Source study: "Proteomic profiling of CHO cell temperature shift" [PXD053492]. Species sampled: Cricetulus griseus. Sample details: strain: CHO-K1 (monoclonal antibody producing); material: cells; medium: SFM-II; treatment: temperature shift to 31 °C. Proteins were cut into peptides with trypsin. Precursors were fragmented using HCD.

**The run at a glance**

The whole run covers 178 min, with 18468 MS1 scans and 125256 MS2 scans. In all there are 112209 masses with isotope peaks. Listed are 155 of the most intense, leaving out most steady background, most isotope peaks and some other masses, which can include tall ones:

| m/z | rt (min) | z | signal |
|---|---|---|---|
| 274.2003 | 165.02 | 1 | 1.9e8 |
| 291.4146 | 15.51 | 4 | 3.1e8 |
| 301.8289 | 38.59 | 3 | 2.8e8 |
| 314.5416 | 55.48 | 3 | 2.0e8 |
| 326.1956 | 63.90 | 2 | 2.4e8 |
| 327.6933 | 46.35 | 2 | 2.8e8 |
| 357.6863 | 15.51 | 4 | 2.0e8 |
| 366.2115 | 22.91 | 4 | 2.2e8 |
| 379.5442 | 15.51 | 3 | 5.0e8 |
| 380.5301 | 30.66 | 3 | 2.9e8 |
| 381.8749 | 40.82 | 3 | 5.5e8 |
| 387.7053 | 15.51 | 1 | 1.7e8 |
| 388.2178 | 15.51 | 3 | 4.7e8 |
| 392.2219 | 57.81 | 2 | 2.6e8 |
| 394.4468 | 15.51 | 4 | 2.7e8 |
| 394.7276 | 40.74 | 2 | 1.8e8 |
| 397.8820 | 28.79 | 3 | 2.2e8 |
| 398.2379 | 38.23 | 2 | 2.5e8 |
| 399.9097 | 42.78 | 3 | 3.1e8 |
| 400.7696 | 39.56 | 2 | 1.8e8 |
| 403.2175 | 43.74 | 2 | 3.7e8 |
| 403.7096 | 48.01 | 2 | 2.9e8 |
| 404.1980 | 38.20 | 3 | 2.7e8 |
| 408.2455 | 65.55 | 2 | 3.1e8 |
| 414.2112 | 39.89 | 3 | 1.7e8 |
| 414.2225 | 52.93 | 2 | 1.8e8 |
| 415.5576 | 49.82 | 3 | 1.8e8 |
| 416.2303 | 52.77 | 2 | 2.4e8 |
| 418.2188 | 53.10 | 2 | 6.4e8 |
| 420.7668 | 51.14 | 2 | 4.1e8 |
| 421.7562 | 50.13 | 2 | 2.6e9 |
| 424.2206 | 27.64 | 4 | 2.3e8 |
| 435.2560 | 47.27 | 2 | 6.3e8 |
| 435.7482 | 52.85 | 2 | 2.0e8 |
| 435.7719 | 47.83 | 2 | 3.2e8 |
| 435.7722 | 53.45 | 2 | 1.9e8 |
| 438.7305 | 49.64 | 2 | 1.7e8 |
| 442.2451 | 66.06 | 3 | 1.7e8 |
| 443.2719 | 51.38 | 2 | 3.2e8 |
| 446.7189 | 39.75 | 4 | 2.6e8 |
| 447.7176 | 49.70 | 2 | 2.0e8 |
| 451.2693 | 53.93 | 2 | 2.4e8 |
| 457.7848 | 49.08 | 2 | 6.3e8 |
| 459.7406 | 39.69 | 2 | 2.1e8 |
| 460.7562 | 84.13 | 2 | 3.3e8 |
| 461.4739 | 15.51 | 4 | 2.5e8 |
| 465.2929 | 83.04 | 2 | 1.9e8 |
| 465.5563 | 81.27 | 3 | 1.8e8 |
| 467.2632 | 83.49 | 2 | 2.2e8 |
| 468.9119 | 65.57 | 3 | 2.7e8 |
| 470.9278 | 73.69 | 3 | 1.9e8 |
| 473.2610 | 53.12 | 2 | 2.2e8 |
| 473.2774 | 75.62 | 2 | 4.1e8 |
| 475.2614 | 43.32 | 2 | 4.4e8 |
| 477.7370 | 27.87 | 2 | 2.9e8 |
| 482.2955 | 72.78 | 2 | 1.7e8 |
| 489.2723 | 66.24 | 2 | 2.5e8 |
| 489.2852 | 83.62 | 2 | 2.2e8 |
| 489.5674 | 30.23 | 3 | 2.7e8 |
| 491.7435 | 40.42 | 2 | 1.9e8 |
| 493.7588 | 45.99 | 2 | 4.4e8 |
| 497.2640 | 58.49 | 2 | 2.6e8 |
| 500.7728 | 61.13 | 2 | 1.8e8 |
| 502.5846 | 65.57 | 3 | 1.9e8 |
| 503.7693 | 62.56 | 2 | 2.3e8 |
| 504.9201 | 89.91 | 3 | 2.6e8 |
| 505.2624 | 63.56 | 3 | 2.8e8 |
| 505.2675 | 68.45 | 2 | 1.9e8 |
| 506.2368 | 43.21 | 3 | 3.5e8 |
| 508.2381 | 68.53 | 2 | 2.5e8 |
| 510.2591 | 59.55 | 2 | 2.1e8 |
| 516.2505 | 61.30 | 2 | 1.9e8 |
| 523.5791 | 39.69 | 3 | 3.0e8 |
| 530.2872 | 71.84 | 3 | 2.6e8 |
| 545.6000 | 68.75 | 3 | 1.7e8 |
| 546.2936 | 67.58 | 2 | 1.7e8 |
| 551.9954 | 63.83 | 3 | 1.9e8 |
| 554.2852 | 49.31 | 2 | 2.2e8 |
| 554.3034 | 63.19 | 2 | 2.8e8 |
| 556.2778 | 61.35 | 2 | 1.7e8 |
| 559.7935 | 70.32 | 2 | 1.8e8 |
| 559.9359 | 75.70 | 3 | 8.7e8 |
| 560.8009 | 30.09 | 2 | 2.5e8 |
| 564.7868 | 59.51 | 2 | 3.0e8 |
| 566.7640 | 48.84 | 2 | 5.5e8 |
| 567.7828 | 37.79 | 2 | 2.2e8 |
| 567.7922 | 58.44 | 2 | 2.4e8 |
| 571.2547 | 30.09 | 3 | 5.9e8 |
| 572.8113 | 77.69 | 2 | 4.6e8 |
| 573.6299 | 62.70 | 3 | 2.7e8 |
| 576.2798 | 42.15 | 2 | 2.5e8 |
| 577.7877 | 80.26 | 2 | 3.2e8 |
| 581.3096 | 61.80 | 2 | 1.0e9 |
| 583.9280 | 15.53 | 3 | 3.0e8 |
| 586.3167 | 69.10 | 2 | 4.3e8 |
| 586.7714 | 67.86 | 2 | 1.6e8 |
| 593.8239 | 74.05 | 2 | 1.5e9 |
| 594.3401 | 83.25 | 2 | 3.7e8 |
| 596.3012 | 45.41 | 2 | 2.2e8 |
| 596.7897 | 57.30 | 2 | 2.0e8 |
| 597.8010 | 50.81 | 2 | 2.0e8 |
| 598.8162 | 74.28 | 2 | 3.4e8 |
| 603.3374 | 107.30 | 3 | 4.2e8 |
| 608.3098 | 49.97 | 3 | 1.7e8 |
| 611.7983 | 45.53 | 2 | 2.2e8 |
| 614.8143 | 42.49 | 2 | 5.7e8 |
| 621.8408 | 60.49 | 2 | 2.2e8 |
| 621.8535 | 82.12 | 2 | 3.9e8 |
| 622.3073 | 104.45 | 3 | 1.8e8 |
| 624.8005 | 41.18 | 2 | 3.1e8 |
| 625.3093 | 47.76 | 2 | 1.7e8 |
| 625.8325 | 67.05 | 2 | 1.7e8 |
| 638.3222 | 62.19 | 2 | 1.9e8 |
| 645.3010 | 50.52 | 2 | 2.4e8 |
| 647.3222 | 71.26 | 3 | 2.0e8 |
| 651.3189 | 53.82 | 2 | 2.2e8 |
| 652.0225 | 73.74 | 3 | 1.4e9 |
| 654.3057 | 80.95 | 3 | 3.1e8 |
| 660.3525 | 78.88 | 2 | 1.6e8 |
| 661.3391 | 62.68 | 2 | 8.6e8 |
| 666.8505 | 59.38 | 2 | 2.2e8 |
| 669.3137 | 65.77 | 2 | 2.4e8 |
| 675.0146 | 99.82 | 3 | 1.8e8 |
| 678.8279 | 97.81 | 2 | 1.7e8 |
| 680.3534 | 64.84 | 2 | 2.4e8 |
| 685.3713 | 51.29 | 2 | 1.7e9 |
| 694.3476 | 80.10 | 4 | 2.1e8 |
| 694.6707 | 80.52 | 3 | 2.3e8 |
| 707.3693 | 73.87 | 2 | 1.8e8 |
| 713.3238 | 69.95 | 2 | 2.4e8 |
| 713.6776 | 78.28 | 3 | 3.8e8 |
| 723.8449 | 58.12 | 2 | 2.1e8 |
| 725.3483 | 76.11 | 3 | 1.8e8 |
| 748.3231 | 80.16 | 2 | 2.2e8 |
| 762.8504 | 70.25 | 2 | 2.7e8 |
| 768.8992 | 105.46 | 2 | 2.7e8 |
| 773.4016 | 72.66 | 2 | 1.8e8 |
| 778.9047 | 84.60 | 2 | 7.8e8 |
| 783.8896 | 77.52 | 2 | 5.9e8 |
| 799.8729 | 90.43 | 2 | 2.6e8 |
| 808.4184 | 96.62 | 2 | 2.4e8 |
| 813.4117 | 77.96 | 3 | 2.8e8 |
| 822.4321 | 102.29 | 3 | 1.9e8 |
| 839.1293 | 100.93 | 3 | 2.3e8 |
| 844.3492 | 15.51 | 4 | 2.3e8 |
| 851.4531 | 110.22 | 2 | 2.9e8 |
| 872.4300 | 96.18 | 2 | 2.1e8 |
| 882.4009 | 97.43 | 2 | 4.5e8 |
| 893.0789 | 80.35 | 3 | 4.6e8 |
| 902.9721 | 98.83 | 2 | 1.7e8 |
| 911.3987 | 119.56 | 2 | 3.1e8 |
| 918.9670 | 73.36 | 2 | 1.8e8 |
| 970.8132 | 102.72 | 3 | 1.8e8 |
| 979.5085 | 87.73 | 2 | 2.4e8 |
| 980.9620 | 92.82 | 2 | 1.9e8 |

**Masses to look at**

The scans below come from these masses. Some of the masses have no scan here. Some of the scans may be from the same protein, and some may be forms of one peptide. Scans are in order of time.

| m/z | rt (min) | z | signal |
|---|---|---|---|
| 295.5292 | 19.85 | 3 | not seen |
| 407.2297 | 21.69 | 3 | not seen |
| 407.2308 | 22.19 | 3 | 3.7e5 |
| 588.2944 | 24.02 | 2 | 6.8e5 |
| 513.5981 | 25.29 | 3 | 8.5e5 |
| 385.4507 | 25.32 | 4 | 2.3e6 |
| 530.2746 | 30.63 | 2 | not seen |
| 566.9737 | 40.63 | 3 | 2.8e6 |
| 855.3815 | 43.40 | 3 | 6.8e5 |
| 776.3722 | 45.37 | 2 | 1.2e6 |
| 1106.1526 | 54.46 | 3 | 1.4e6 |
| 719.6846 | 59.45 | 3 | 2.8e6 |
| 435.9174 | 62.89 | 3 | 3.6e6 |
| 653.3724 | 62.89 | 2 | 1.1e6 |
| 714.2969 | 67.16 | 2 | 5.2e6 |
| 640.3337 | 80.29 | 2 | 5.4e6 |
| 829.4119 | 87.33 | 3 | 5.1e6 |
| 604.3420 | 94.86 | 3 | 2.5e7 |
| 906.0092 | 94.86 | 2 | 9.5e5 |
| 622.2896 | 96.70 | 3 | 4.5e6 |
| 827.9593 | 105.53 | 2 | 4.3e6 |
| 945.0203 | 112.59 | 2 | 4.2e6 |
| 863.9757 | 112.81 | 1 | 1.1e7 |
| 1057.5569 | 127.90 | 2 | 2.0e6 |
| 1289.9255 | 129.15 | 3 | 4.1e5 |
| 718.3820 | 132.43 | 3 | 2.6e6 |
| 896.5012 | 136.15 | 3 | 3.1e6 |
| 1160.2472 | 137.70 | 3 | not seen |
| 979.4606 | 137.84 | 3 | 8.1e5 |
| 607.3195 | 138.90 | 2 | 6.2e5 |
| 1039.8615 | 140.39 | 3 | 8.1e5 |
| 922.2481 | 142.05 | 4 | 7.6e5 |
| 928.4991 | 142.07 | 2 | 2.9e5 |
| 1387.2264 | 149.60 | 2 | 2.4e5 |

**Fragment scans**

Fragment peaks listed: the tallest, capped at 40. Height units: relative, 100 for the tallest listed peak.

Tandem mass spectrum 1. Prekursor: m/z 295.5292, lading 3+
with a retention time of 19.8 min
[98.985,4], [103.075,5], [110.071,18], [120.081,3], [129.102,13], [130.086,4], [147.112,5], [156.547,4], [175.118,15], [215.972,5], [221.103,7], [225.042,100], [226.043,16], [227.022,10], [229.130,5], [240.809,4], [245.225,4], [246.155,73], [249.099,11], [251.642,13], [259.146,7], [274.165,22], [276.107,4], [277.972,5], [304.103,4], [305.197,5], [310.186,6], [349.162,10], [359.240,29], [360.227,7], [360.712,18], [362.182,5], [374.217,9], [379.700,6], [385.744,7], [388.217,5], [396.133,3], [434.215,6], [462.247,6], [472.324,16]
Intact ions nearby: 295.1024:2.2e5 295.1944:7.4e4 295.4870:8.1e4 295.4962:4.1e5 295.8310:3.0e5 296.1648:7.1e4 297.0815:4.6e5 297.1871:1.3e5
Potential peptides: {"KQRLLAR": 0.80}
Assignments: 120.081 b2-H2O++, 175.118 y1, 229.130 y2-NH3, 246.155 y2, 359.240 y3, 472.324 y4

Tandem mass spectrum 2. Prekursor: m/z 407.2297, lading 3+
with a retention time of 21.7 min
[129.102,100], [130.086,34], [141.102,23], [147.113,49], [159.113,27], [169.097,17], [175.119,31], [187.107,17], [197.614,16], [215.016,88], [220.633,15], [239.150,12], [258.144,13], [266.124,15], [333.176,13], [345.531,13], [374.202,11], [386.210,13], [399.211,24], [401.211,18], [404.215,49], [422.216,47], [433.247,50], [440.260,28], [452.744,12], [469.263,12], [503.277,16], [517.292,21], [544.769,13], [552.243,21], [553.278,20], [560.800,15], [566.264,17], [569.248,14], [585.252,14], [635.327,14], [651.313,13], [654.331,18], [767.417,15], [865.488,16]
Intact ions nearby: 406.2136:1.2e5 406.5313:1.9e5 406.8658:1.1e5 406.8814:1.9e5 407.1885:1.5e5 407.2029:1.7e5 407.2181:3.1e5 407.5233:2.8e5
Potential peptides: {"VSPAPAKEPPAR": 0.90}
Assignments: 159.113 a2, 169.097 b2-H2O, 175.119 y1, 187.107 b2, 220.633 y4++, 433.247 y8++, 440.260 y4, 517.292 y10++, 865.488 y8

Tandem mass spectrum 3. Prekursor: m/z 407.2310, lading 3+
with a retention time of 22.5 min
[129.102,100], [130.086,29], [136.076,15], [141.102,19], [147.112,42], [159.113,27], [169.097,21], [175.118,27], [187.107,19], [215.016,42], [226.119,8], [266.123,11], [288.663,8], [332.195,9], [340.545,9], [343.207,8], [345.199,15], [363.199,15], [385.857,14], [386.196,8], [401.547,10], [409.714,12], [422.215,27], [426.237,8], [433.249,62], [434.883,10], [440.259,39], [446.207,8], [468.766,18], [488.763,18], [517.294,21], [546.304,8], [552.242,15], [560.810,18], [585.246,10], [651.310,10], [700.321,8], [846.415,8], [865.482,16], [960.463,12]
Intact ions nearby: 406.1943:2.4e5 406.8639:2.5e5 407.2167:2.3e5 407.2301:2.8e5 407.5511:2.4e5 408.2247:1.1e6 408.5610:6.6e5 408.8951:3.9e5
The same precursor as scan 2. The peaks in common include that scan's b2, y1, y4, y8, y8++ and y10++.
Potential peptides: {"VSPAPAKEPPAR": 0.99}
Assignments: 159.113 a2, 169.097 b2-H2O, 175.118 y1, 187.107 b2, 343.207 y3, 345.199 y10+++, 426.237 internal-PAKE, 433.249 y8++, 440.259 y4, 468.766 y9++, 517.294 y10++, 560.810 y11++, 865.482 y8

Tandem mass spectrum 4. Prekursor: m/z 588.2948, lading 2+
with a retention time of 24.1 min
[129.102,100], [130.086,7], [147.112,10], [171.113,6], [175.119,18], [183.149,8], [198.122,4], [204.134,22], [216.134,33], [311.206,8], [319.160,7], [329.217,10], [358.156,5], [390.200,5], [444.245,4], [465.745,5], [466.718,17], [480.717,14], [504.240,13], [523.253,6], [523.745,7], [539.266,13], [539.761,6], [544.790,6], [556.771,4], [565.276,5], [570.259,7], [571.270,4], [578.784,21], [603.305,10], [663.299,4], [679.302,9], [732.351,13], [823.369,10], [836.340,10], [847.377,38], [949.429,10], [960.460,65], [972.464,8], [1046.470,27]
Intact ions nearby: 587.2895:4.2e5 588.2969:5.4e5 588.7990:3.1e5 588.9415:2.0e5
Potential peptides: {"SKLDEVNADGK": 0.99}
Assignments: 129.102 y1-H2O, 130.086 y1-NH3, 147.112 y1, 198.122 b2-H2O, 204.134 y2, 216.134 b2, 311.206 b3-H2O, 319.160 y3, 329.217 b3, 390.200 y4, 444.245 b4, 504.240 y5, 603.305 y6, 732.351 y7, 847.377 y8, 960.460 y9, 972.464 b9

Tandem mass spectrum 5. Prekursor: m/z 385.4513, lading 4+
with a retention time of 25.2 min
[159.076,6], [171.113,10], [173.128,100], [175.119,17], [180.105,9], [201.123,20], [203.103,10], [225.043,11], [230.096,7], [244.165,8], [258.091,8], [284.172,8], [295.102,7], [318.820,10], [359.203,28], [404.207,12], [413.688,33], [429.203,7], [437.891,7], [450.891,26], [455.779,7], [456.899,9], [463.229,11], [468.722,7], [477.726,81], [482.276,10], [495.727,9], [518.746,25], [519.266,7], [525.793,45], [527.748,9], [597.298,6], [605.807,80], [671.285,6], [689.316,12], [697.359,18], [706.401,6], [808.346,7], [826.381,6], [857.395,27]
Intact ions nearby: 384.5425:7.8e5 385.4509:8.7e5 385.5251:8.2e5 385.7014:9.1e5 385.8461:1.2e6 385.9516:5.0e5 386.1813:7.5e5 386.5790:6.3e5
Potential peptides: {"GLGTC[Carbamidomethyl]STRPIHPSR": 0.99}
Assignments: 171.113 b2, 175.119 y1, 180.105 y3++, 359.203 y3, 404.207 y10+++, 437.891 y11+++, 456.899 y12+++, 482.276 y8++, 525.793 y9++, 597.298 y10-NH3++, 605.807 y10++, 706.401 y6

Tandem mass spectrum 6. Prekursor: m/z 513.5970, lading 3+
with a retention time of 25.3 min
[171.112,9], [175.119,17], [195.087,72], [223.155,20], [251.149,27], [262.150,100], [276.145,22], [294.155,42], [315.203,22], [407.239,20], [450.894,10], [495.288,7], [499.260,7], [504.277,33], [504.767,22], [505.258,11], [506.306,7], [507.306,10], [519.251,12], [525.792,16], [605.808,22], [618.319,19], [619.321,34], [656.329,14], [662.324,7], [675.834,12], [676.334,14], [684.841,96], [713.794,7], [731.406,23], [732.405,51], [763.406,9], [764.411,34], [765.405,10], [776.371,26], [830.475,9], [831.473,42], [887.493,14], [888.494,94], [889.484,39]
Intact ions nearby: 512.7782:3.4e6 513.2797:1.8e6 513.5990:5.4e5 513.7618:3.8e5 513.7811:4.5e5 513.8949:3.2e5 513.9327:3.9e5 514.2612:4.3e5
Same neutral mass as scan 5, in a different charge state and at about the same time. The peaks in common include that scan's b2, y1, y9++ and y10++.
Potential peptides: {"GLGTC[Carbamidomethyl]STRPIHPSR": 0.90}
Assignments: 171.112 b2, 175.119 y1, 262.150 y2, 525.792 y9++, 605.808 y10++, 656.329 y11++, 675.834 y12-H2O++, 676.334 y12-NH3++, 684.841 y12++
Further peaks fit a co-eluting peptide: HGVIVAADSR (2+, m/z 512.78): 195.087 b2, 294.155 b3, 407.239 b4, 506.306 b5, 519.251 y5, 618.319 y6, 731.406 y7, 763.406 b8, 830.475 y8, 887.493 y9

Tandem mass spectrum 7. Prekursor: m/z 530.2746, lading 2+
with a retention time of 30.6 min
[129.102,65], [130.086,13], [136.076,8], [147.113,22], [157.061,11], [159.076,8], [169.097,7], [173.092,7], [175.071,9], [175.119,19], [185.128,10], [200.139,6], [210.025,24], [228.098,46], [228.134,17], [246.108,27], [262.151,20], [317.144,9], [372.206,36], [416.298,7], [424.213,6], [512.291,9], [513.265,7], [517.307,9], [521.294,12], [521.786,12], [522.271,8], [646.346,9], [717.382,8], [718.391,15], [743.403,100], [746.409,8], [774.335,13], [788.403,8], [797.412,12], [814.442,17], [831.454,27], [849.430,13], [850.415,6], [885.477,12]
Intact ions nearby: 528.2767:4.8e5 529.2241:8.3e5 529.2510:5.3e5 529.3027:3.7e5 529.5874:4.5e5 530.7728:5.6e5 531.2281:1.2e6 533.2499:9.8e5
Potential peptides: {"SSAAPETLQR": 0.99}
Assignments: 157.061 b2-H2O, 159.076 internal-SA, 169.097 internal-AP, 175.071 b2, 175.119 y1, 228.098 b3-H2O, 246.108 b3, 317.144 b4, 372.206 y6++, 517.307 y4, 646.346 y5, 743.403 y6, 797.412 y7-NH3, 814.442 y7, 885.477 y8

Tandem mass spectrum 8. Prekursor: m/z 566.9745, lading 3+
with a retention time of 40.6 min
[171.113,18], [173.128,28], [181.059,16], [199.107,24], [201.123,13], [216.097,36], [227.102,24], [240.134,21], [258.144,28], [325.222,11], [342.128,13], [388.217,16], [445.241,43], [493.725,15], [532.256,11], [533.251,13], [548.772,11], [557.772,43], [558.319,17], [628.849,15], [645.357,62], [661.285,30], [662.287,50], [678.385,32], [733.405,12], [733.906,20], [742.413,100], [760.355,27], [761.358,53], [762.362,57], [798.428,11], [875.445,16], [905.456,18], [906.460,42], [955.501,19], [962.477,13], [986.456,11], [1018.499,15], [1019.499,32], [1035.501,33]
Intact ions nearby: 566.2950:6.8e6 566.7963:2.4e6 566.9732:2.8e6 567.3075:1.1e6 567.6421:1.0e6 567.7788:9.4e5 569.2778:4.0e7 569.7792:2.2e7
Potential peptides: {"SQQVRPASTVSLGPSGK": 0.99}
Assignments: 216.097 b2, 240.134 internal-SLG-H2O, 258.144 internal-SLG, 388.217 y4, 445.241 y5, 558.319 y6, 628.849 y13++, 645.357 y7, 678.385 y14++, 733.405 y15-H2O++, 733.906 y15-NH3++, 742.413 y15++, 955.501 b9

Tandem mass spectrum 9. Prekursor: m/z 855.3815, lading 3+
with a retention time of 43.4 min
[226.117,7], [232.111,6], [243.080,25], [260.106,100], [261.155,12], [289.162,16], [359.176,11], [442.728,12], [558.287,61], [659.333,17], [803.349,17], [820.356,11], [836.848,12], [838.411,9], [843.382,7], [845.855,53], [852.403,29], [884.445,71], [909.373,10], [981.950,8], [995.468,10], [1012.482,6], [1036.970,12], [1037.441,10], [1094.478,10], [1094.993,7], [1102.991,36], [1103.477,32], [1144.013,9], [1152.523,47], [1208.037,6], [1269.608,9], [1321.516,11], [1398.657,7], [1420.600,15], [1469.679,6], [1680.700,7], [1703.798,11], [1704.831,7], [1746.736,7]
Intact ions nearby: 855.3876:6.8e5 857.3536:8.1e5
Potential peptides: {"MQVDQEEPHAEEQQPQTPAENK as its M+1 isotope": 0.90}
Assignments: 226.117 internal-QP, 232.111 a2, 243.080 b2-NH3, 260.106 b2, 261.155 y2, 359.176 b3, 442.728 y8++, 558.287 y5, 659.333 y6, 852.403 y15++, 884.445 y8, 995.468 y9-NH3, 1036.970 y18-NH3++, 1102.991 y19++, 1144.013 y20-NH3++, 1152.523 y20++, 1208.037 y21-NH3++, 1269.608 y11, 1398.657 y12, 1469.679 y13, 1703.798 y15

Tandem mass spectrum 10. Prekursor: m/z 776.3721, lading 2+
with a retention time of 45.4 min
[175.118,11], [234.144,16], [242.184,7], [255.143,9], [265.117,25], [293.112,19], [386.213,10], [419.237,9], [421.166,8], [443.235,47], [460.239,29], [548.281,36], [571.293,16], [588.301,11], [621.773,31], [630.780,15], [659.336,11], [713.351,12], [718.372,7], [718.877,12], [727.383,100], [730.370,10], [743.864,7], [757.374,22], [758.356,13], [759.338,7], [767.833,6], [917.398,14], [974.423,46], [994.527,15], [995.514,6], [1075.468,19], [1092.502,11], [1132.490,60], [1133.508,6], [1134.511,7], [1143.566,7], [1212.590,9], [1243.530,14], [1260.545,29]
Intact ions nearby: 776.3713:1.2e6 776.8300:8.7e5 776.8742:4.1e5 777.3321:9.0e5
Potential peptides: {"KLS[Phospho]GDQLAAGAPESK": 0.95}
Assignments: 234.144 y2, 242.184 b2, 460.239 y4, 588.301 y6, 659.336 y7, 713.351 y8-NH3, 727.383 prec-H3PO4++, 730.370 y8, 994.527 b11-H3PO4, 1075.468 b11-NH3, 1092.502 b11, 1143.566 y12, 1212.590 y13-H3PO4

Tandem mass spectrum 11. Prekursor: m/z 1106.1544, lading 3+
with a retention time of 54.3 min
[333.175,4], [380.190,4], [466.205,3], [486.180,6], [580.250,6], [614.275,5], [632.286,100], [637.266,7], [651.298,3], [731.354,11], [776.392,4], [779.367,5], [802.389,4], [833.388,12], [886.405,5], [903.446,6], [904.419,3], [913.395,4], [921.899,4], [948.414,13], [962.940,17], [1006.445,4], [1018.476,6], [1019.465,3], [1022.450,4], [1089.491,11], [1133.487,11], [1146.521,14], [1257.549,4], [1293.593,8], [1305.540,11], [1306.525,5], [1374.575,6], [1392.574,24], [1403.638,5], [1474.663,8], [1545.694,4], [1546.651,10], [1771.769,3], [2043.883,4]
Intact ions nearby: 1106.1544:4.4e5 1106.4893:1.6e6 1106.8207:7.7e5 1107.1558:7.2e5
Potential peptides: {"HAEQNGPVDGQGDSPGPQAAEQGADTAVPSDADK": 0.99}
Assignments: 333.175 y3, 380.190 internal-PGPQ, 466.205 b4, 486.180 internal-PSDAD, 580.250 b5, 614.275 y6-H2O, 632.286 y6, 637.266 b6, 731.354 y7, 802.389 y8, 833.388 b8, 886.405 y9-NH3, 903.446 y9, 913.395 b19-NH3++, 921.899 b19++, 948.414 b9, 962.940 y20++, 1018.476 y10, 1089.491 y11, 1133.487 b11, 1146.521 y12, 1257.549 y13-NH3, 1305.540 b13, 1374.575 b14-H2O, 1392.574 b14, 1403.638 y14, 1474.663 y15, 1545.694 y16, 1546.651 b16, 1771.769 b18

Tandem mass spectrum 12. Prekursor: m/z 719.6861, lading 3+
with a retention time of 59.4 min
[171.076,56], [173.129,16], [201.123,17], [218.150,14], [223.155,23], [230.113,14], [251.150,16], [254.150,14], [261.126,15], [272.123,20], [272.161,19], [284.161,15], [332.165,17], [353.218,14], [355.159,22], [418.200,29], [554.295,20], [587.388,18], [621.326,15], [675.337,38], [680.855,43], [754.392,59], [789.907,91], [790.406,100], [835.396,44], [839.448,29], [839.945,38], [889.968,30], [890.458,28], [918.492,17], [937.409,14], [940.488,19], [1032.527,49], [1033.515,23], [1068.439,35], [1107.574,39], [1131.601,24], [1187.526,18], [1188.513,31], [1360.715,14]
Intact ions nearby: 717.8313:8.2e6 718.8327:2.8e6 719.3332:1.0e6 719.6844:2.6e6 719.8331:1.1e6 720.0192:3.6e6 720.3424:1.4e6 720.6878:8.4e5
Potential peptides: {"TC[Carbamidomethyl]TTIAFTQVNSEDKGALAK as its M+2 isotope": 0.90}
Assignments: 201.123 y2-NH3, 218.150 y2, 587.388 y6, 621.326 y12-H2O++, 680.855 y13++, 754.392 y14++, 789.907 y15++, 790.406 y15++ M+1, 918.492 y9, 1032.527 y10, 1131.601 y11, 1360.715 y13

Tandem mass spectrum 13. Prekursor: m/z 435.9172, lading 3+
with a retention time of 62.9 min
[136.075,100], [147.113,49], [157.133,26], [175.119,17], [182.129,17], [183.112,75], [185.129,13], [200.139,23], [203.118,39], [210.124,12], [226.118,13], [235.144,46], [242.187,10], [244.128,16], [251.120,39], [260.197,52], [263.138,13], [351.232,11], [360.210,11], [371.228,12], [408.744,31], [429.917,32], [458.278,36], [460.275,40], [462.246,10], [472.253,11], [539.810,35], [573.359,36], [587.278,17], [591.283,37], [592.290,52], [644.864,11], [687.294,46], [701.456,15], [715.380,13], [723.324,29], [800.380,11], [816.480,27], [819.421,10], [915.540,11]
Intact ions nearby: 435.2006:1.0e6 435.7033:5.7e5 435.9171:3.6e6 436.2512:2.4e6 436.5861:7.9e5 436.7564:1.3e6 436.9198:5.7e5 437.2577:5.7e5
Potential peptides: {"QVYVDKLAELK": 0.99}
Assignments: 136.075 imm Y, 147.113 y1, 157.133 internal-LA-CO, 185.129 internal-LA, 200.139 a2, 210.124 b2-H2O, 235.144 internal-VY-CO, 242.187 y2-H2O, 244.128 internal-DK, 260.197 y2, 263.138 internal-VY, 351.232 y6++, 360.210 y9+++, 371.228 y3-H2O, 408.744 y7++, 429.917 prec-H2O+++, 458.278 y8++, 460.275 y4, 472.253 b4-H2O, 539.810 y9++, 573.359 y5, 587.278 b5-H2O, 701.456 y6, 715.380 b6-H2O, 816.480 y7

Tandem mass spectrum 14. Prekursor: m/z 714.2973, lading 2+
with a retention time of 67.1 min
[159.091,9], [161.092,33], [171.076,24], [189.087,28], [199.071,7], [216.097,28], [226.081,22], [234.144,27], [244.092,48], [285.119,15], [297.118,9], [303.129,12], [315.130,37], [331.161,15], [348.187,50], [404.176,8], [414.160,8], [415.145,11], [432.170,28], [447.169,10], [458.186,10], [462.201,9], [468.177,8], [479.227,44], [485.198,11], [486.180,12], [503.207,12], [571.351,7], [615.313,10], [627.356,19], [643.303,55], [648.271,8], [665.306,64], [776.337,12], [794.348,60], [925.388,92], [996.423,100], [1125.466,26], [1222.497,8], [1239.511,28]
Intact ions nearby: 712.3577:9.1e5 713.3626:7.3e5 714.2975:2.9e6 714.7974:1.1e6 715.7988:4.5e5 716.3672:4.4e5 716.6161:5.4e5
Potential peptides: {"STNEAMEWMNSK": 0.99}
Assignments: 159.091 imm W, 161.092 a2, 171.076 b2-H2O, 189.087 b2, 216.097 internal-TN, 226.081 internal-NE-H2O, 234.144 y2, 244.092 internal-NE, 285.119 b3-H2O, 297.118 internal-NEA-H2O, 303.129 b3, 315.130 internal-NEA, 331.161 y3-NH3, 348.187 y3, 404.176 a4, 414.160 b4-H2O, 415.145 b4-NH3, 432.170 b4, 447.169 internal-MEW, 462.201 y4-NH3, 479.227 y4, 485.198 b5-H2O, 486.180 b5-NH3, 503.207 b5, 665.306 y5, 776.337 y6-H2O, 794.348 y6, 925.388 y7, 996.423 y8, 1125.466 y9, 1239.511 y10

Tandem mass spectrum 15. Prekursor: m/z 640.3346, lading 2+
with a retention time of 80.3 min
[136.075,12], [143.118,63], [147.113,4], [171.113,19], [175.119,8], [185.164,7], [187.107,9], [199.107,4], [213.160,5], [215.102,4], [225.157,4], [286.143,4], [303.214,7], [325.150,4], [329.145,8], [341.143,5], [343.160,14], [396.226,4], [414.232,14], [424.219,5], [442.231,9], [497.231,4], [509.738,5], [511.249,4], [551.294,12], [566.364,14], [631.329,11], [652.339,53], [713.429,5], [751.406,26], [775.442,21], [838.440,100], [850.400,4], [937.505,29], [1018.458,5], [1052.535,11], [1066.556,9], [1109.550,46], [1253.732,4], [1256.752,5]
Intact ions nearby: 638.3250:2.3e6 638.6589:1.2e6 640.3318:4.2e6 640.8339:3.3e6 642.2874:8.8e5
Potential peptides: {"GIGDVSVTSFAAR": 0.99}
Assignments: 143.118 a2, 171.113 b2, 175.119 y1, 187.107 internal-VS, 215.102 internal-DV, 325.150 b4-H2O, 343.160 b4, 414.232 a5, 424.219 b5-H2O, 442.231 b5, 511.249 b6-H2O, 551.294 y5, 631.329 prec-H2O++, 652.339 y6, 751.406 y7, 838.440 y8, 937.505 y9, 1052.535 y10, 1109.550 y11

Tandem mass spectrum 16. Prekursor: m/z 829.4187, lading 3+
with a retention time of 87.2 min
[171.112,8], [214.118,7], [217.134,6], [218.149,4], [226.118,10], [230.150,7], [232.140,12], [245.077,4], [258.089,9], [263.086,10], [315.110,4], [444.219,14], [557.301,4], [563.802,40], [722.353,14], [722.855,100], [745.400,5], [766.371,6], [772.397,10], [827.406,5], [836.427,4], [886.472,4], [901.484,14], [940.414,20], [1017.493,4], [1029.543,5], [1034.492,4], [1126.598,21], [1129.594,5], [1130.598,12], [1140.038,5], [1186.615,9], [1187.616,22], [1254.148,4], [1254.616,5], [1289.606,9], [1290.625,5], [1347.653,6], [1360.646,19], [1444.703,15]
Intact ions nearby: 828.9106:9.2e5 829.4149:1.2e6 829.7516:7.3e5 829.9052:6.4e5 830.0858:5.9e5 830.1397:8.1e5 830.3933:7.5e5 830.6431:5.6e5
Potential peptides: {"VAIYSPHTAYDAAPQGVNNWLAK": 0.90}
Assignments: 171.112 b2, 218.149 y2, 563.802 y10++, 745.400 y6, 901.484 y8, 1029.543 y9, 1126.598 y10, 1289.606 b12, 1360.646 b13
Further peaks fit a co-eluting peptide: VNPC[Carbamidomethyl]GPFLSQLPDGR (2+, m/z 828.91): 214.118 b2, 232.140 y2, 444.219 y4, 557.301 y5, 772.397 y7, 1129.594 y10, 1186.615 y11

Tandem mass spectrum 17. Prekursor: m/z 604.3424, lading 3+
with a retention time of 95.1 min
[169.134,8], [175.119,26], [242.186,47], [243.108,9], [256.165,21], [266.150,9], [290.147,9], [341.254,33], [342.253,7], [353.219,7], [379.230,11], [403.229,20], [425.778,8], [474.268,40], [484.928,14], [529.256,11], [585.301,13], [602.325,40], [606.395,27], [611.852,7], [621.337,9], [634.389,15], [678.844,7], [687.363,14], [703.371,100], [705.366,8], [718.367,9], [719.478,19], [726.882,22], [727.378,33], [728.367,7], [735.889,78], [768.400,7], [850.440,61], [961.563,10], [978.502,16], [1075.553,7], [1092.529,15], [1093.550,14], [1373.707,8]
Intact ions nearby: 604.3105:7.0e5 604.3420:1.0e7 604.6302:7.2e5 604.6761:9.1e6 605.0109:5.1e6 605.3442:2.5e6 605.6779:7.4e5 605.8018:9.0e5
Potential peptides: {"LKVPPAINQFTQALDR": 0.99}
Assignments: 175.119 y1, 242.186 b2, 243.108 internal-NQ, 266.150 internal-PPA, 290.147 y2, 341.254 b3, 379.230 internal-PPAI, 403.229 y3, 474.268 y4, 585.301 y5-NH3, 602.325 y5, 606.395 b6, 621.337 internal-PPAINQ, 678.844 y12-NH3++, 687.363 y12++, 703.371 y6, 719.478 b7, 726.882 y13-H2O++, 727.378 y13-NH3++, 735.889 y13++, 850.440 y7, 978.502 y8, 1092.529 y9, 1373.707 y12

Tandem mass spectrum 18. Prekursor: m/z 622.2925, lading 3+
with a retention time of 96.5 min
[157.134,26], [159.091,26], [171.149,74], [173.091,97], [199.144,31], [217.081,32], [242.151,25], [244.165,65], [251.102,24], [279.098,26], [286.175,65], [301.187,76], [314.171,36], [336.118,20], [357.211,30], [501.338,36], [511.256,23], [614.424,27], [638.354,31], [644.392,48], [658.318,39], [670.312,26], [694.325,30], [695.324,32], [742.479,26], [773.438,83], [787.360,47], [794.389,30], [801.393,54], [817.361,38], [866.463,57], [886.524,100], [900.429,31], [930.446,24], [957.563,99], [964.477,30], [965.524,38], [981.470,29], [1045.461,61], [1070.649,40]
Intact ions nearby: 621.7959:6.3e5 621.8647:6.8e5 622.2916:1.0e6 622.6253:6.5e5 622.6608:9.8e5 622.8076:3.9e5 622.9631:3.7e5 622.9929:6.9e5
Potential peptides: {"VDMTC[Carbamidomethyl]EEEEQLLQLK": 0.60}
Assignments: 501.338 y4, 614.424 y5, 742.479 y6, 817.361 y13-NH3++

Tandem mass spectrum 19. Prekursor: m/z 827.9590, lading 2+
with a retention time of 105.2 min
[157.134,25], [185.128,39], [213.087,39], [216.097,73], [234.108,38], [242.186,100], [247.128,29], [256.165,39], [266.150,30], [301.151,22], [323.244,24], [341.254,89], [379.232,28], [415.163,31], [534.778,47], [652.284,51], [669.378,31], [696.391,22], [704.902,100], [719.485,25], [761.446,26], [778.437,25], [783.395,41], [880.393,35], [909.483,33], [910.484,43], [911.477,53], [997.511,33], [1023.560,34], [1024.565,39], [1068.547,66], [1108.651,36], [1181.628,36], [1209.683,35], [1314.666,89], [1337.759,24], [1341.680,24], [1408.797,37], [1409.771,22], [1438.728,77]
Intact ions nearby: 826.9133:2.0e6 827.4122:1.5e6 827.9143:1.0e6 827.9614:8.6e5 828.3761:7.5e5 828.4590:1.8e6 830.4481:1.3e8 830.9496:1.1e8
Against scan 17, the neutral mass is about 156.10 Da lighter. The peaks in common include scan 17's b2, b3 and b7. Moved by the same mass: that scan's y3 to 247.128 (y2 here).
Potential peptides: {"LKVPPAINQFTQALD": 0.99}
Assignments: 242.186 b2, 247.128 y2, 266.150 internal-PPA, 301.151 internal-TQA, 323.244 b3-H2O, 341.254 b3, 379.232 internal-PPAI, 669.378 b12++, 696.391 b13-NH3++, 704.902 b13++, 719.485 b7, 761.446 b14++, 1108.651 b10, 1314.666 y12, 1337.759 b12, 1408.797 b13

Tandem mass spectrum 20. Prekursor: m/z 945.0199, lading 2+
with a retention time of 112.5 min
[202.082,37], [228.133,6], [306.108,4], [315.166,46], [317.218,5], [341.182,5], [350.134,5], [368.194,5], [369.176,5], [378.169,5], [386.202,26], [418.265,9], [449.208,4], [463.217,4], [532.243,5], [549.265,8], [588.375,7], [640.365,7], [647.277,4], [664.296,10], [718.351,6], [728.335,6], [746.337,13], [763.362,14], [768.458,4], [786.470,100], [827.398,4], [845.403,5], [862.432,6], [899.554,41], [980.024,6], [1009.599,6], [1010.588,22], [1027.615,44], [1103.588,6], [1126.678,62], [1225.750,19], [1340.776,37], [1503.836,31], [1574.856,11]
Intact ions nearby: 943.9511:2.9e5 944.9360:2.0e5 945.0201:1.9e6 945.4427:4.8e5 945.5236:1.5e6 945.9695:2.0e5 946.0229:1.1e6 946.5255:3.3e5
Potential peptides: {"SNLAYDVVQLPTGLTGIK": 0.50, "SNIAYDVVQLPTGLTGIK": 0.50}
The sequence fits with Ile and with Leu.
Assignments under the best match: 202.082 b2, 228.133 internal-NL, 315.166 b3, 317.218 y3, 350.134 internal-AYD, 368.194 b4-H2O, 369.176 b4-NH3, 386.202 b4, 418.265 y4, 463.217 internal-LAYD, 532.243 b5-NH3, 549.265 b5, 588.375 y6, 664.296 b6, 746.337 b7-NH3, 763.362 b7, 768.458 y8-H2O, 786.470 y8, 845.403 b8-NH3, 862.432 b8, 899.554 y9, 1009.599 y10-H2O, 1010.588 y10-NH3, 1027.615 y10, 1126.678 y11, 1225.750 y12, 1340.776 y13, 1503.836 y14

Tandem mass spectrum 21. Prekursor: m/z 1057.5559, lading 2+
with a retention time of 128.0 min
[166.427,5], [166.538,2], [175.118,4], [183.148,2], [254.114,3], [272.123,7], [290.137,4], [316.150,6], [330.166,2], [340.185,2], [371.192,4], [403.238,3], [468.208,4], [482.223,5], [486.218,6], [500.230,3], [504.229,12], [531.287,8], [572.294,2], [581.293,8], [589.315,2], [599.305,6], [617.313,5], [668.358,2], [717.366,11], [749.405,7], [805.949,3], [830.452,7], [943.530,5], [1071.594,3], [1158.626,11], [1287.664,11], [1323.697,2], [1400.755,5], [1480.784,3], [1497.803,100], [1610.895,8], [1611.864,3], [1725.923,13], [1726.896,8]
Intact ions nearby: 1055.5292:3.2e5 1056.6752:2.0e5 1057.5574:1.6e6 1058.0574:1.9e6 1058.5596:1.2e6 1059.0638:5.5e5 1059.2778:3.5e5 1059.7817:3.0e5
Potential peptides: {"TSTVDLPIESQLLWQLDR": 0.99}
Assignments: 175.118 y1, 272.123 b3-H2O, 290.137 b3, 316.150 internal-TVD, 330.166 internal-IES, 340.185 internal-PIE, 371.192 b4-H2O, 486.218 b5-H2O, 504.229 b5, 531.287 y4, 589.315 a6, 599.305 b6-H2O, 617.313 b6, 668.358 internal-PIESQL, 717.366 y5, 749.405 y12++, 805.949 y13++, 830.452 y6, 943.530 y7, 1071.594 y8, 1158.626 y9, 1287.664 y10, 1400.755 y11, 1480.784 y12-NH3, 1497.803 y12, 1610.895 y13, 1725.923 y14

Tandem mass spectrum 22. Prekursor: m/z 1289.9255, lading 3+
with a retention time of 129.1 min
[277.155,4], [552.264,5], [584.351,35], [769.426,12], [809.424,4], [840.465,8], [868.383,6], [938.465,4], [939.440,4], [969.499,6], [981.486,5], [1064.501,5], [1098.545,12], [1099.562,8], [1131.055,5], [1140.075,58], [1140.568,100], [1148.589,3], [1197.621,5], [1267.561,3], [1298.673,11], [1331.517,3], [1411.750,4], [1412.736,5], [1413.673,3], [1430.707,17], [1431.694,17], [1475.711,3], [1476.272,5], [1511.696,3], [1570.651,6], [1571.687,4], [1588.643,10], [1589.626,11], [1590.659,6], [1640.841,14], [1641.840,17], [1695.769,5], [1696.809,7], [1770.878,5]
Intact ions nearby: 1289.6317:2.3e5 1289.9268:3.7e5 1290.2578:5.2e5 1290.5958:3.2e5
Potential peptides: {"VEDGEGEEEEDLSGLPPLEDMGQLTVEEAGQPGALAR as its M+1 isotope": 0.85}
Assignments: 552.264 internal-PPLED, 584.351 y6, 769.426 y8, 840.465 y9, 969.499 y10, 1098.545 y11, 1131.055 y22-H2O++, 1140.075 y22++, 1140.568 y22++ M+1, 1197.621 y12, 1298.673 y13, 1331.517 b12, 1411.750 y14, 1570.651 b15-H2O, 1588.643 b15

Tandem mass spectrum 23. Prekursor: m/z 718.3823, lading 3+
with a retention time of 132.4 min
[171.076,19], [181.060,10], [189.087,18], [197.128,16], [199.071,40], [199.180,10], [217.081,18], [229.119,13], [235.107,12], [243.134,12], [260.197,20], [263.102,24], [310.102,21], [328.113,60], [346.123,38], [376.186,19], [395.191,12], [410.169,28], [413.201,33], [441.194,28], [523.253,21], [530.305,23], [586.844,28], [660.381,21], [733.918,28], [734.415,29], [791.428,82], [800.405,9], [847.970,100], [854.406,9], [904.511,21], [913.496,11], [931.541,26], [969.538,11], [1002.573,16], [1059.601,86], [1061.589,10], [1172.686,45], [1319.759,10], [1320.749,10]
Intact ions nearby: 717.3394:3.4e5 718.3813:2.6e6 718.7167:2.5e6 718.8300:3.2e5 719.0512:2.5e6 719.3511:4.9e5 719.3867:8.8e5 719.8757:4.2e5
Potential peptides: {"ESEIIDFFLGASLKDEVLK": 0.99}
Assignments: 189.087 a2, 199.071 b2-H2O, 217.081 b2, 229.119 internal-ID, 235.107 internal-DF-CO, 243.134 internal-EI, 260.197 y2, 263.102 internal-DF, 328.113 b3-H2O, 346.123 b3, 376.186 internal-IDF, 410.169 internal-DFF, 441.194 b4-H2O, 523.253 internal-IDFF, 530.305 y10++, 586.844 y11++, 660.381 y12++, 733.918 y13++, 734.415 y13++ M+1, 791.428 y14++, 847.970 y15++, 904.511 y16++, 931.541 y8, 1002.573 y9, 1059.601 y10, 1172.686 y11, 1319.759 y12

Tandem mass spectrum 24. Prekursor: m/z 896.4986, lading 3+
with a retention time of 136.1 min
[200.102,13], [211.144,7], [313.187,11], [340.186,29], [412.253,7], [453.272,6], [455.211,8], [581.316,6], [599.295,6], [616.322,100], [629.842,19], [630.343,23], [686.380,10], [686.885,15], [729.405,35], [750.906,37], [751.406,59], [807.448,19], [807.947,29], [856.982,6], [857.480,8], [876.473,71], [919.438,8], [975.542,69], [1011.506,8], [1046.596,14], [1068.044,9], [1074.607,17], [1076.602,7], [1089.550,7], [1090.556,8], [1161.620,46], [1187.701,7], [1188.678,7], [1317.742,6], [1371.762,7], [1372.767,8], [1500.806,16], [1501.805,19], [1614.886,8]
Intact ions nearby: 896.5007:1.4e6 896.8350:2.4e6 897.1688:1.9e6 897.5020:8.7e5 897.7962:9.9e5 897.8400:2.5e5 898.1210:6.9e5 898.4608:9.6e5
Potential peptides: {"AQLVVIAHDVDPIELVVFLPALC[Carbamidomethyl]R": 0.99}
Assignments: 200.102 b2, 211.144 internal-PI, 313.187 b3, 340.186 internal-PIE, 412.253 b4, 453.272 internal-PIEL, 455.211 internal-DPIE, 581.316 b11++, 599.295 y5-NH3, 616.322 y5, 629.842 b12++, 630.343 b12++ M+1, 686.380 b13++, 686.885 b13++ M+1, 729.405 y6, 750.906 b14++, 751.406 b14++ M+1, 807.448 b15++, 807.947 b15++ M+1, 856.982 b16++, 857.480 b16++ M+1, 876.473 y7, 975.542 y8, 1046.596 b10, 1074.607 y9, 1076.602 b20-NH3++, 1161.620 b11, 1187.701 y10, 1371.762 b13, 1372.767 b13 M+1, 1500.806 b14, 1501.805 b14 M+1

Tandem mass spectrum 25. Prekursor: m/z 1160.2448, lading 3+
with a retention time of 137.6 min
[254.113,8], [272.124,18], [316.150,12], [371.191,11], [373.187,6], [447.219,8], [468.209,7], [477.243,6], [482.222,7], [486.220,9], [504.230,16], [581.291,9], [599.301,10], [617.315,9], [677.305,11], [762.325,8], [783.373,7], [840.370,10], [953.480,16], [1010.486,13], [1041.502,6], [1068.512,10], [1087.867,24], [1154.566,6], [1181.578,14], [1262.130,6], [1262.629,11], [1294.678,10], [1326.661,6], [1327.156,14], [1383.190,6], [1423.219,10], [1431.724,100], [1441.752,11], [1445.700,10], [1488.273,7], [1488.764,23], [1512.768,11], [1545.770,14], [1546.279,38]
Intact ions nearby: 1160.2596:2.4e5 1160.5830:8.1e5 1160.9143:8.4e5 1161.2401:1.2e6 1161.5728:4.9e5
Against scan 21, this peptide measures about 1364.62 Da heavier. Recurring here: that scan's b5 and b6. Shifted by that mass, divided by the ion's charge: scan 21's y12++ to 1431.724 (y24++ here), y13++ to 1488.273 (y25++ here).
Potential peptides: {"TSTVDLPIESQLLWQLDREMLGLYTENEGK": 0.90}
Assignments: 272.124 b3-H2O, 316.150 y3-NH3, 371.191 b4-H2O, 447.219 y4, 486.220 b5-H2O, 504.230 b5, 599.301 b6-H2O, 617.315 b6, 677.305 y6, 840.370 y7, 1010.486 y9, 1041.502 y17++, 1154.566 y19++, 1262.130 y21++, 1262.629 y21++ M+1, 1326.661 y22++, 1327.156 y22++ M+1, 1383.190 y23++, 1423.219 y24-NH3++, 1431.724 y24++, 1488.273 y25++, 1488.764 y25++ M+1, 1545.770 y26++, 1546.279 y26++ M+1

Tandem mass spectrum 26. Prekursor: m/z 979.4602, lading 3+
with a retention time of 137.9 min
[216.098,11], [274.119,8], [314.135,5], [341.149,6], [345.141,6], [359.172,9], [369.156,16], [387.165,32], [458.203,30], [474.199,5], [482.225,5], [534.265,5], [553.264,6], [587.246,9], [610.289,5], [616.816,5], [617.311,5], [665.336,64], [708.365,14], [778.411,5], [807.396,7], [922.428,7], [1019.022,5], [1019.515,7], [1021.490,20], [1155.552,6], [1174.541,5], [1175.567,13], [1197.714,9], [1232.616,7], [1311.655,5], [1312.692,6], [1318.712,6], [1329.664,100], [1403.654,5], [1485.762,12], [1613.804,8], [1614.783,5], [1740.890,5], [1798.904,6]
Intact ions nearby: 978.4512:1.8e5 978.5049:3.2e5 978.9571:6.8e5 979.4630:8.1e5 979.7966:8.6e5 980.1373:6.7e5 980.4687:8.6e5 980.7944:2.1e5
Potential peptides: {"[Acetyl]-ASWAEPSEPAAGPSAGVPPLEDFEVLDR": 0.90}
Assignments: 216.098 internal-SAG, 274.119 internal-SW, 314.135 internal-EPS, 359.172 a3, 369.156 b3-H2O, 387.165 b3, 458.203 b4, 474.199 internal-SWAE, 482.225 internal-PSEPA, 553.264 internal-PSEPAA, 587.246 b5, 616.816 y10++, 665.336 y11++, 778.411 y6, 1019.022 y20++, 1019.515 y20++ M+1, 1175.567 y23++, 1232.616 y10, 1311.655 y11-H2O, 1329.664 y11, 1403.654 y27-NH3++, 1485.762 y13, 1740.890 y16

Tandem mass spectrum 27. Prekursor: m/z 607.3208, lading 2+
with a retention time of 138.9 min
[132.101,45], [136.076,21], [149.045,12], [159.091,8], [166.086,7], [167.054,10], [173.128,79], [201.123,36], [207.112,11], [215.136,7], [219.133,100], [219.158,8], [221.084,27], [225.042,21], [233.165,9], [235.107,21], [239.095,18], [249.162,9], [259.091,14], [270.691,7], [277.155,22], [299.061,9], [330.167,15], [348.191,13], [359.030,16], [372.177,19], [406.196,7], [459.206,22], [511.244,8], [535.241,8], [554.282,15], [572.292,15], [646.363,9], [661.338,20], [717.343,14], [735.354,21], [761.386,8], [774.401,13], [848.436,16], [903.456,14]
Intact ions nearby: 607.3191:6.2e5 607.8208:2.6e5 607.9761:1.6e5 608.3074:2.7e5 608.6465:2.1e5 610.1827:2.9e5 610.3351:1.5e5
Potential peptides: {"SLEEIYLFSL": 0.99}
Assignments: 132.101 y1, 136.076 imm Y, 173.128 a2, 201.123 b2, 207.112 internal-FS-CO, 219.133 y2, 235.107 internal-FS, 259.091 internal-EE, 277.155 internal-IY, 330.167 b3, 348.191 y3-H2O, 372.177 internal-LEE, 406.196 internal-EIY, 459.206 b4, 535.241 internal-EEIY, 554.282 b5-H2O, 572.292 b5, 717.343 b6-H2O, 735.354 b6, 848.436 b7

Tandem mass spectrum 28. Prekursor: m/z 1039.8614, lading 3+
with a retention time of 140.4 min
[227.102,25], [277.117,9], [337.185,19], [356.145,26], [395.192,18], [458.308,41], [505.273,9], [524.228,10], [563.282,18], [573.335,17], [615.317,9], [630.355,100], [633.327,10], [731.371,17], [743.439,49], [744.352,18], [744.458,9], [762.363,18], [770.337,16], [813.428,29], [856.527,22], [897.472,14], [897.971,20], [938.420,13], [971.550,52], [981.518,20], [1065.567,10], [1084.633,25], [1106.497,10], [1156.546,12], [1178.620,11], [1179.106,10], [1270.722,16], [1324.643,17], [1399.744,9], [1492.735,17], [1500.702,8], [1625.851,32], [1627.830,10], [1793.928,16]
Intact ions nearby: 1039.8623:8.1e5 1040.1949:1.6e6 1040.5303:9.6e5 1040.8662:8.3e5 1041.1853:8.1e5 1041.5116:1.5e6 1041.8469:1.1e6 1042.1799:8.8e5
Potential peptides: {"EFLAATEPEPAPAPAPEEWLDILGN[Deamidated]GLLR": 0.99}
Assignments: 227.102 internal-EP, 277.117 b2, 337.185 internal-PAPA, 356.145 internal-EPE, 395.192 internal-PEPA, 458.308 y4, 505.273 internal-PAPAPA, 563.282 internal-PEPAPA, 573.335 y5, 615.317 b6-H2O, 630.355 y6, 633.327 b6, 743.439 y7, 744.352 b7-H2O, 762.363 b7, 770.337 internal-PEEWLD, 813.428 y14++, 856.527 y8, 897.472 y16++, 897.971 y16++ M+1, 971.550 y9, 981.518 y18++, 1065.567 y20++, 1084.633 y10, 1156.546 b11, 1178.620 y22++, 1270.722 y11, 1324.643 b13, 1399.744 y12, 1492.735 b15, 1625.851 y14, 1793.928 y16

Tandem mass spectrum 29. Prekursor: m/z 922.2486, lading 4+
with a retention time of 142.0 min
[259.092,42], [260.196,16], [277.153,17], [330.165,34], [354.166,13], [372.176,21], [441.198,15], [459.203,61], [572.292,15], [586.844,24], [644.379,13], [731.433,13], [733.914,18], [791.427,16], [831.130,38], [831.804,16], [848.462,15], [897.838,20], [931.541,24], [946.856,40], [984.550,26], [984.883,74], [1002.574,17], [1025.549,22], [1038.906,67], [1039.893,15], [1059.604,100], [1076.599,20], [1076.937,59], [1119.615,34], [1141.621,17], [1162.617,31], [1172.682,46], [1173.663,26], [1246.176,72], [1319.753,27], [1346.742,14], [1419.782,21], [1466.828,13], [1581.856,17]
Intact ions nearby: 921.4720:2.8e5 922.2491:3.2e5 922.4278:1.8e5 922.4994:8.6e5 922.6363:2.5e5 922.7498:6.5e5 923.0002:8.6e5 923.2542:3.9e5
Compared with scan 23, the neutral mass is about 1532.84 Da heavier. Recurring here: that scan's y8, y9, y10, y11, y11++, y12, y13++ and y14++.
Potential peptides: {"SLEEIYLFSLPIKESEIIDFFLGASLKDEVLK": 0.99}
Assignments: 259.092 internal-EE, 260.196 y2, 277.153 internal-IY, 330.165 b3, 354.166 internal-LEE-H2O, 372.176 internal-LEE, 441.198 b4-H2O, 459.203 b4, 572.292 b5, 586.844 y11++, 731.433 y6, 733.914 y13++, 791.427 y14++, 831.130 y22+++, 897.838 y24+++, 931.541 y8, 946.856 y25+++, 984.550 y26+++, 984.883 y26+++ M+1, 1002.574 y9, 1038.906 y27+++, 1059.604 y10, 1076.599 y28+++, 1076.937 y28+++ M+1, 1119.615 y29+++, 1162.617 y30+++, 1172.682 y11, 1246.176 y22++, 1319.753 y12, 1419.782 y25++, 1466.828 y13, 1581.856 y14

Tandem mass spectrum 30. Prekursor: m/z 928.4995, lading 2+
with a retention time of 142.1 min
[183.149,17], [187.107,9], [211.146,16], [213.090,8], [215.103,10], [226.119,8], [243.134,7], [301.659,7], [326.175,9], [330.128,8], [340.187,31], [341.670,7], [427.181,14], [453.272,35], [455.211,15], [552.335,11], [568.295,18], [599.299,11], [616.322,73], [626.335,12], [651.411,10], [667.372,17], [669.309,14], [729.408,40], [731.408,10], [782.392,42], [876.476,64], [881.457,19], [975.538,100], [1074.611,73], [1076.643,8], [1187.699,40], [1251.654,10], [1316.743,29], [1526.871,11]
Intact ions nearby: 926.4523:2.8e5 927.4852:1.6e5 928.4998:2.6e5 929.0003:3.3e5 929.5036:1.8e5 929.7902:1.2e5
Relative to scan 24, the neutral mass is about 831.49 Da lighter. Recurring here: scan 24's y5, y6, y7, y8, y9 and y10. Shifted by that mass: that scan's b10 to 215.103 (b2 here), b11 to 330.128 (b3 here), b14 to 669.309 (b6 here).
Potential peptides: {"DVDPIELVVFLPALC[Carbamidomethyl]R": 0.99}
Assignments: 183.149 internal-PI-CO, 187.107 a2, 211.146 internal-PI, 215.103 b2, 243.134 internal-IE, 330.128 b3, 340.187 internal-PIE, 427.181 b4, 453.272 internal-PIEL, 455.211 internal-DPIE, 552.335 internal-PIELV, 599.299 y5-NH3, 616.322 y5, 651.411 internal-PIELVV, 669.309 b6, 729.408 y6, 782.392 b7, 876.476 y7, 881.457 b8, 975.538 y8, 1074.611 y9, 1187.699 y10, 1316.743 y11, 1526.871 y13

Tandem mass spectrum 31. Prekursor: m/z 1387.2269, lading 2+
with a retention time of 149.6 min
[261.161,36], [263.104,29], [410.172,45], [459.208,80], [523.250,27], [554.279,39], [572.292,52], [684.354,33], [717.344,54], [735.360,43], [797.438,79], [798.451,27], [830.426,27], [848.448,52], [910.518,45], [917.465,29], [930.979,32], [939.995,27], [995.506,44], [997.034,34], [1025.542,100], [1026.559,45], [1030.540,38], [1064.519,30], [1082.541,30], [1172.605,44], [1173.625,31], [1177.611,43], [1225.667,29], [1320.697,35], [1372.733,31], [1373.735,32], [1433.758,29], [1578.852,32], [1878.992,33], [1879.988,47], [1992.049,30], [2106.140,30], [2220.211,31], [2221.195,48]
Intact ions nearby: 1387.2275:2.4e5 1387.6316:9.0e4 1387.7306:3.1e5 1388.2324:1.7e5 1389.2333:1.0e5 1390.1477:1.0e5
Compared with scan 27, the neutral mass is about 1559.81 Da heavier. The peaks in common include scan 27's b4, b5, b6 and b7.
Potential peptides: {"SLEEIYLFSLPIKESEIIDFFLGA": 0.90}
Assignments: 261.161 internal-LF, 263.104 internal-DF, 410.172 internal-DFF, 459.208 b4, 554.279 b5-H2O, 572.292 b5, 717.344 b6-H2O, 735.360 b6, 830.426 b7-H2O, 848.448 b7, 930.979 b16-H2O++, 939.995 b16++, 995.506 b8, 1064.519 b9-H2O, 1082.541 b9, 1177.611 b10-H2O, 1578.852 y14, 1878.992 b16, 1879.988 b16 M+1, 1992.049 b17, 2220.211 b19

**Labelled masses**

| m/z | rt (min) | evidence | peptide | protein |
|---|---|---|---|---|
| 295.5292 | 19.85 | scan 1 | KQRLLAR (uncertain) | Rpl7a, if the peptide is right |
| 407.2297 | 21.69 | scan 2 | VSPAPAKEPPAR | Tcof1 |
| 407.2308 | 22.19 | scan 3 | VSPAPAKEPPAR | Tcof1 |
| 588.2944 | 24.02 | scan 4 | SKLDEVNADGK | Tcof1 |
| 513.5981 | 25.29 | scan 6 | GLGTC[Carbamidomethyl]STRPIHPSR | Nif3l1 |
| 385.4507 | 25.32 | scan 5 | GLGTC[Carbamidomethyl]STRPIHPSR | Nif3l1 |
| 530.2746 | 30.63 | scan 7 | SSAAPETLQR | Threonine--tRNA ligase, mitochondrial (A0A061IL86) |
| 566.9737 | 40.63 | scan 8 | SQQVRPASTVSLGPSGK | Tcof1 |
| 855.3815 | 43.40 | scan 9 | MQVDQEEPHAEEQQPQTPAENK as its M+1 isotope | Hspa4 |
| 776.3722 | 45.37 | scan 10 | KLS[Phospho]GDQLAAGAPESK | Tcof1 |
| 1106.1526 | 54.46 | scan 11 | HAEQNGPVDGQGDSPGPQAAEQGADTAVPSDADK | Hspa4 |
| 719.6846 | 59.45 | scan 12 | TC[Carbamidomethyl]TTIAFTQVNSEDKGALAK as its M+2 isotope | a variant or close relative of Rpl7a |
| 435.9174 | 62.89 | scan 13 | QVYVDKLAELK | Hspa4 |
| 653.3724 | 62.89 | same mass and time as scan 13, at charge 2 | QVYVDKLAELK | Hspa4 |
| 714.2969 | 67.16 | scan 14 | STNEAMEWMNSK | Hspa4 |
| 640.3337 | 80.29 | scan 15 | GIGDVSVTSFAAR | Nif3l1 |
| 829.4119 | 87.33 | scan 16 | VAIYSPHTAYDAAPQGVNNWLAK | Nif3l1 |
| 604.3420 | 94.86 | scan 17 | LKVPPAINQFTQALDR | Rpl7a |
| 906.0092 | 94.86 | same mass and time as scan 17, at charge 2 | LKVPPAINQFTQALDR | Rpl7a |
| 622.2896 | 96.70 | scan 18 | VDMTC[Carbamidomethyl]EEEEQLLQLK (uncertain) | Fkbp8, if the peptide is right |
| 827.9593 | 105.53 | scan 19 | LKVPPAINQFTQALD | Rpl7a |
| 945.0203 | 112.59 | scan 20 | SNLAYDVVQLPTGLTGIK (I or L uncertain) | Hspa4 |
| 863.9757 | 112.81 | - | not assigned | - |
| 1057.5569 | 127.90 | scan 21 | TSTVDLPIESQLLWQLDR | Hspa4 |
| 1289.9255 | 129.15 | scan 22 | VEDGEGEEEEDLSGLPPLEDMGQLTVEEAGQPGALAR as its M+1 isotope | Fkbp8 |
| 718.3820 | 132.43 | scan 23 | ESEIIDFFLGASLKDEVLK | RPS2 |
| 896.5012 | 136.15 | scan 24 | AQLVVIAHDVDPIELVVFLPALC[Carbamidomethyl]R | Rpl7a |
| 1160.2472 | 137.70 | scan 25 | TSTVDLPIESQLLWQLDREMLGLYTENEGK | Hspa4 |
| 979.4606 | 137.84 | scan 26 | [Acetyl]-ASWAEPSEPAAGPSAGVPPLEDFEVLDR | Fkbp8 |
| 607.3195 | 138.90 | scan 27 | SLEEIYLFSL | RPS2 |
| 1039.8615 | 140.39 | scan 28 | EFLAATEPEPAPAPAPEEWLDILGN[Deamidated]GLLR | Fkbp8 |
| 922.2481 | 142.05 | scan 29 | SLEEIYLFSLPIKESEIIDFFLGASLKDEVLK | RPS2 |
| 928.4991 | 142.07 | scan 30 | DVDPIELVVFLPALC[Carbamidomethyl]R | Rpl7a |
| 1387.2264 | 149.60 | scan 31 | SLEEIYLFSLPIKESEIIDFFLGA | RPS2 |

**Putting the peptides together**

- Scans 2, 3, 4, 8 and 10: 4 peptides of Treacle protein isoform X2 (Tcof1, A0A9J7GTW8). These scans cover residues 226-237, 442-458, 1215-1229 and 1240-1250 of its 1348 residues.
- Scans 5, 6, 15 and 16: 3 peptides of NIF3-like protein 1 (Nif3l1, G3HUK8). These scans cover residues 150-186 and 217-229 of its 406 residues.
- Scans 9, 11, 13, 14, 20, 21 and 25: 7 peptides of Heat shock 70 kDa protein 4 (Hspa4, A0A9J7JVZ4). These scans cover residues 85-102, 522-543, 574-603, 669-679, 737-748 and 799-832 of its 840 residues.
- Scans 12, 17, 19, 24 and 30: 5 peptides of 60S ribosomal protein L7a (Rpl7a, A0A8C2M728) or of its close relatives. Scan 1 may belong here too.
- Scans 22, 26 and 28: 3 peptides of peptidylprolyl isomerase (Fkbp8, G3H495). These scans cover residues 2-95 of its 405 residues. Scan 18 may belong here too.
- Scans 23, 27, 29 and 31: 4 peptides of Small ribosomal subunit protein uS5 (RPS2, P46791). These scans cover residues 17-48 of its 202 residues.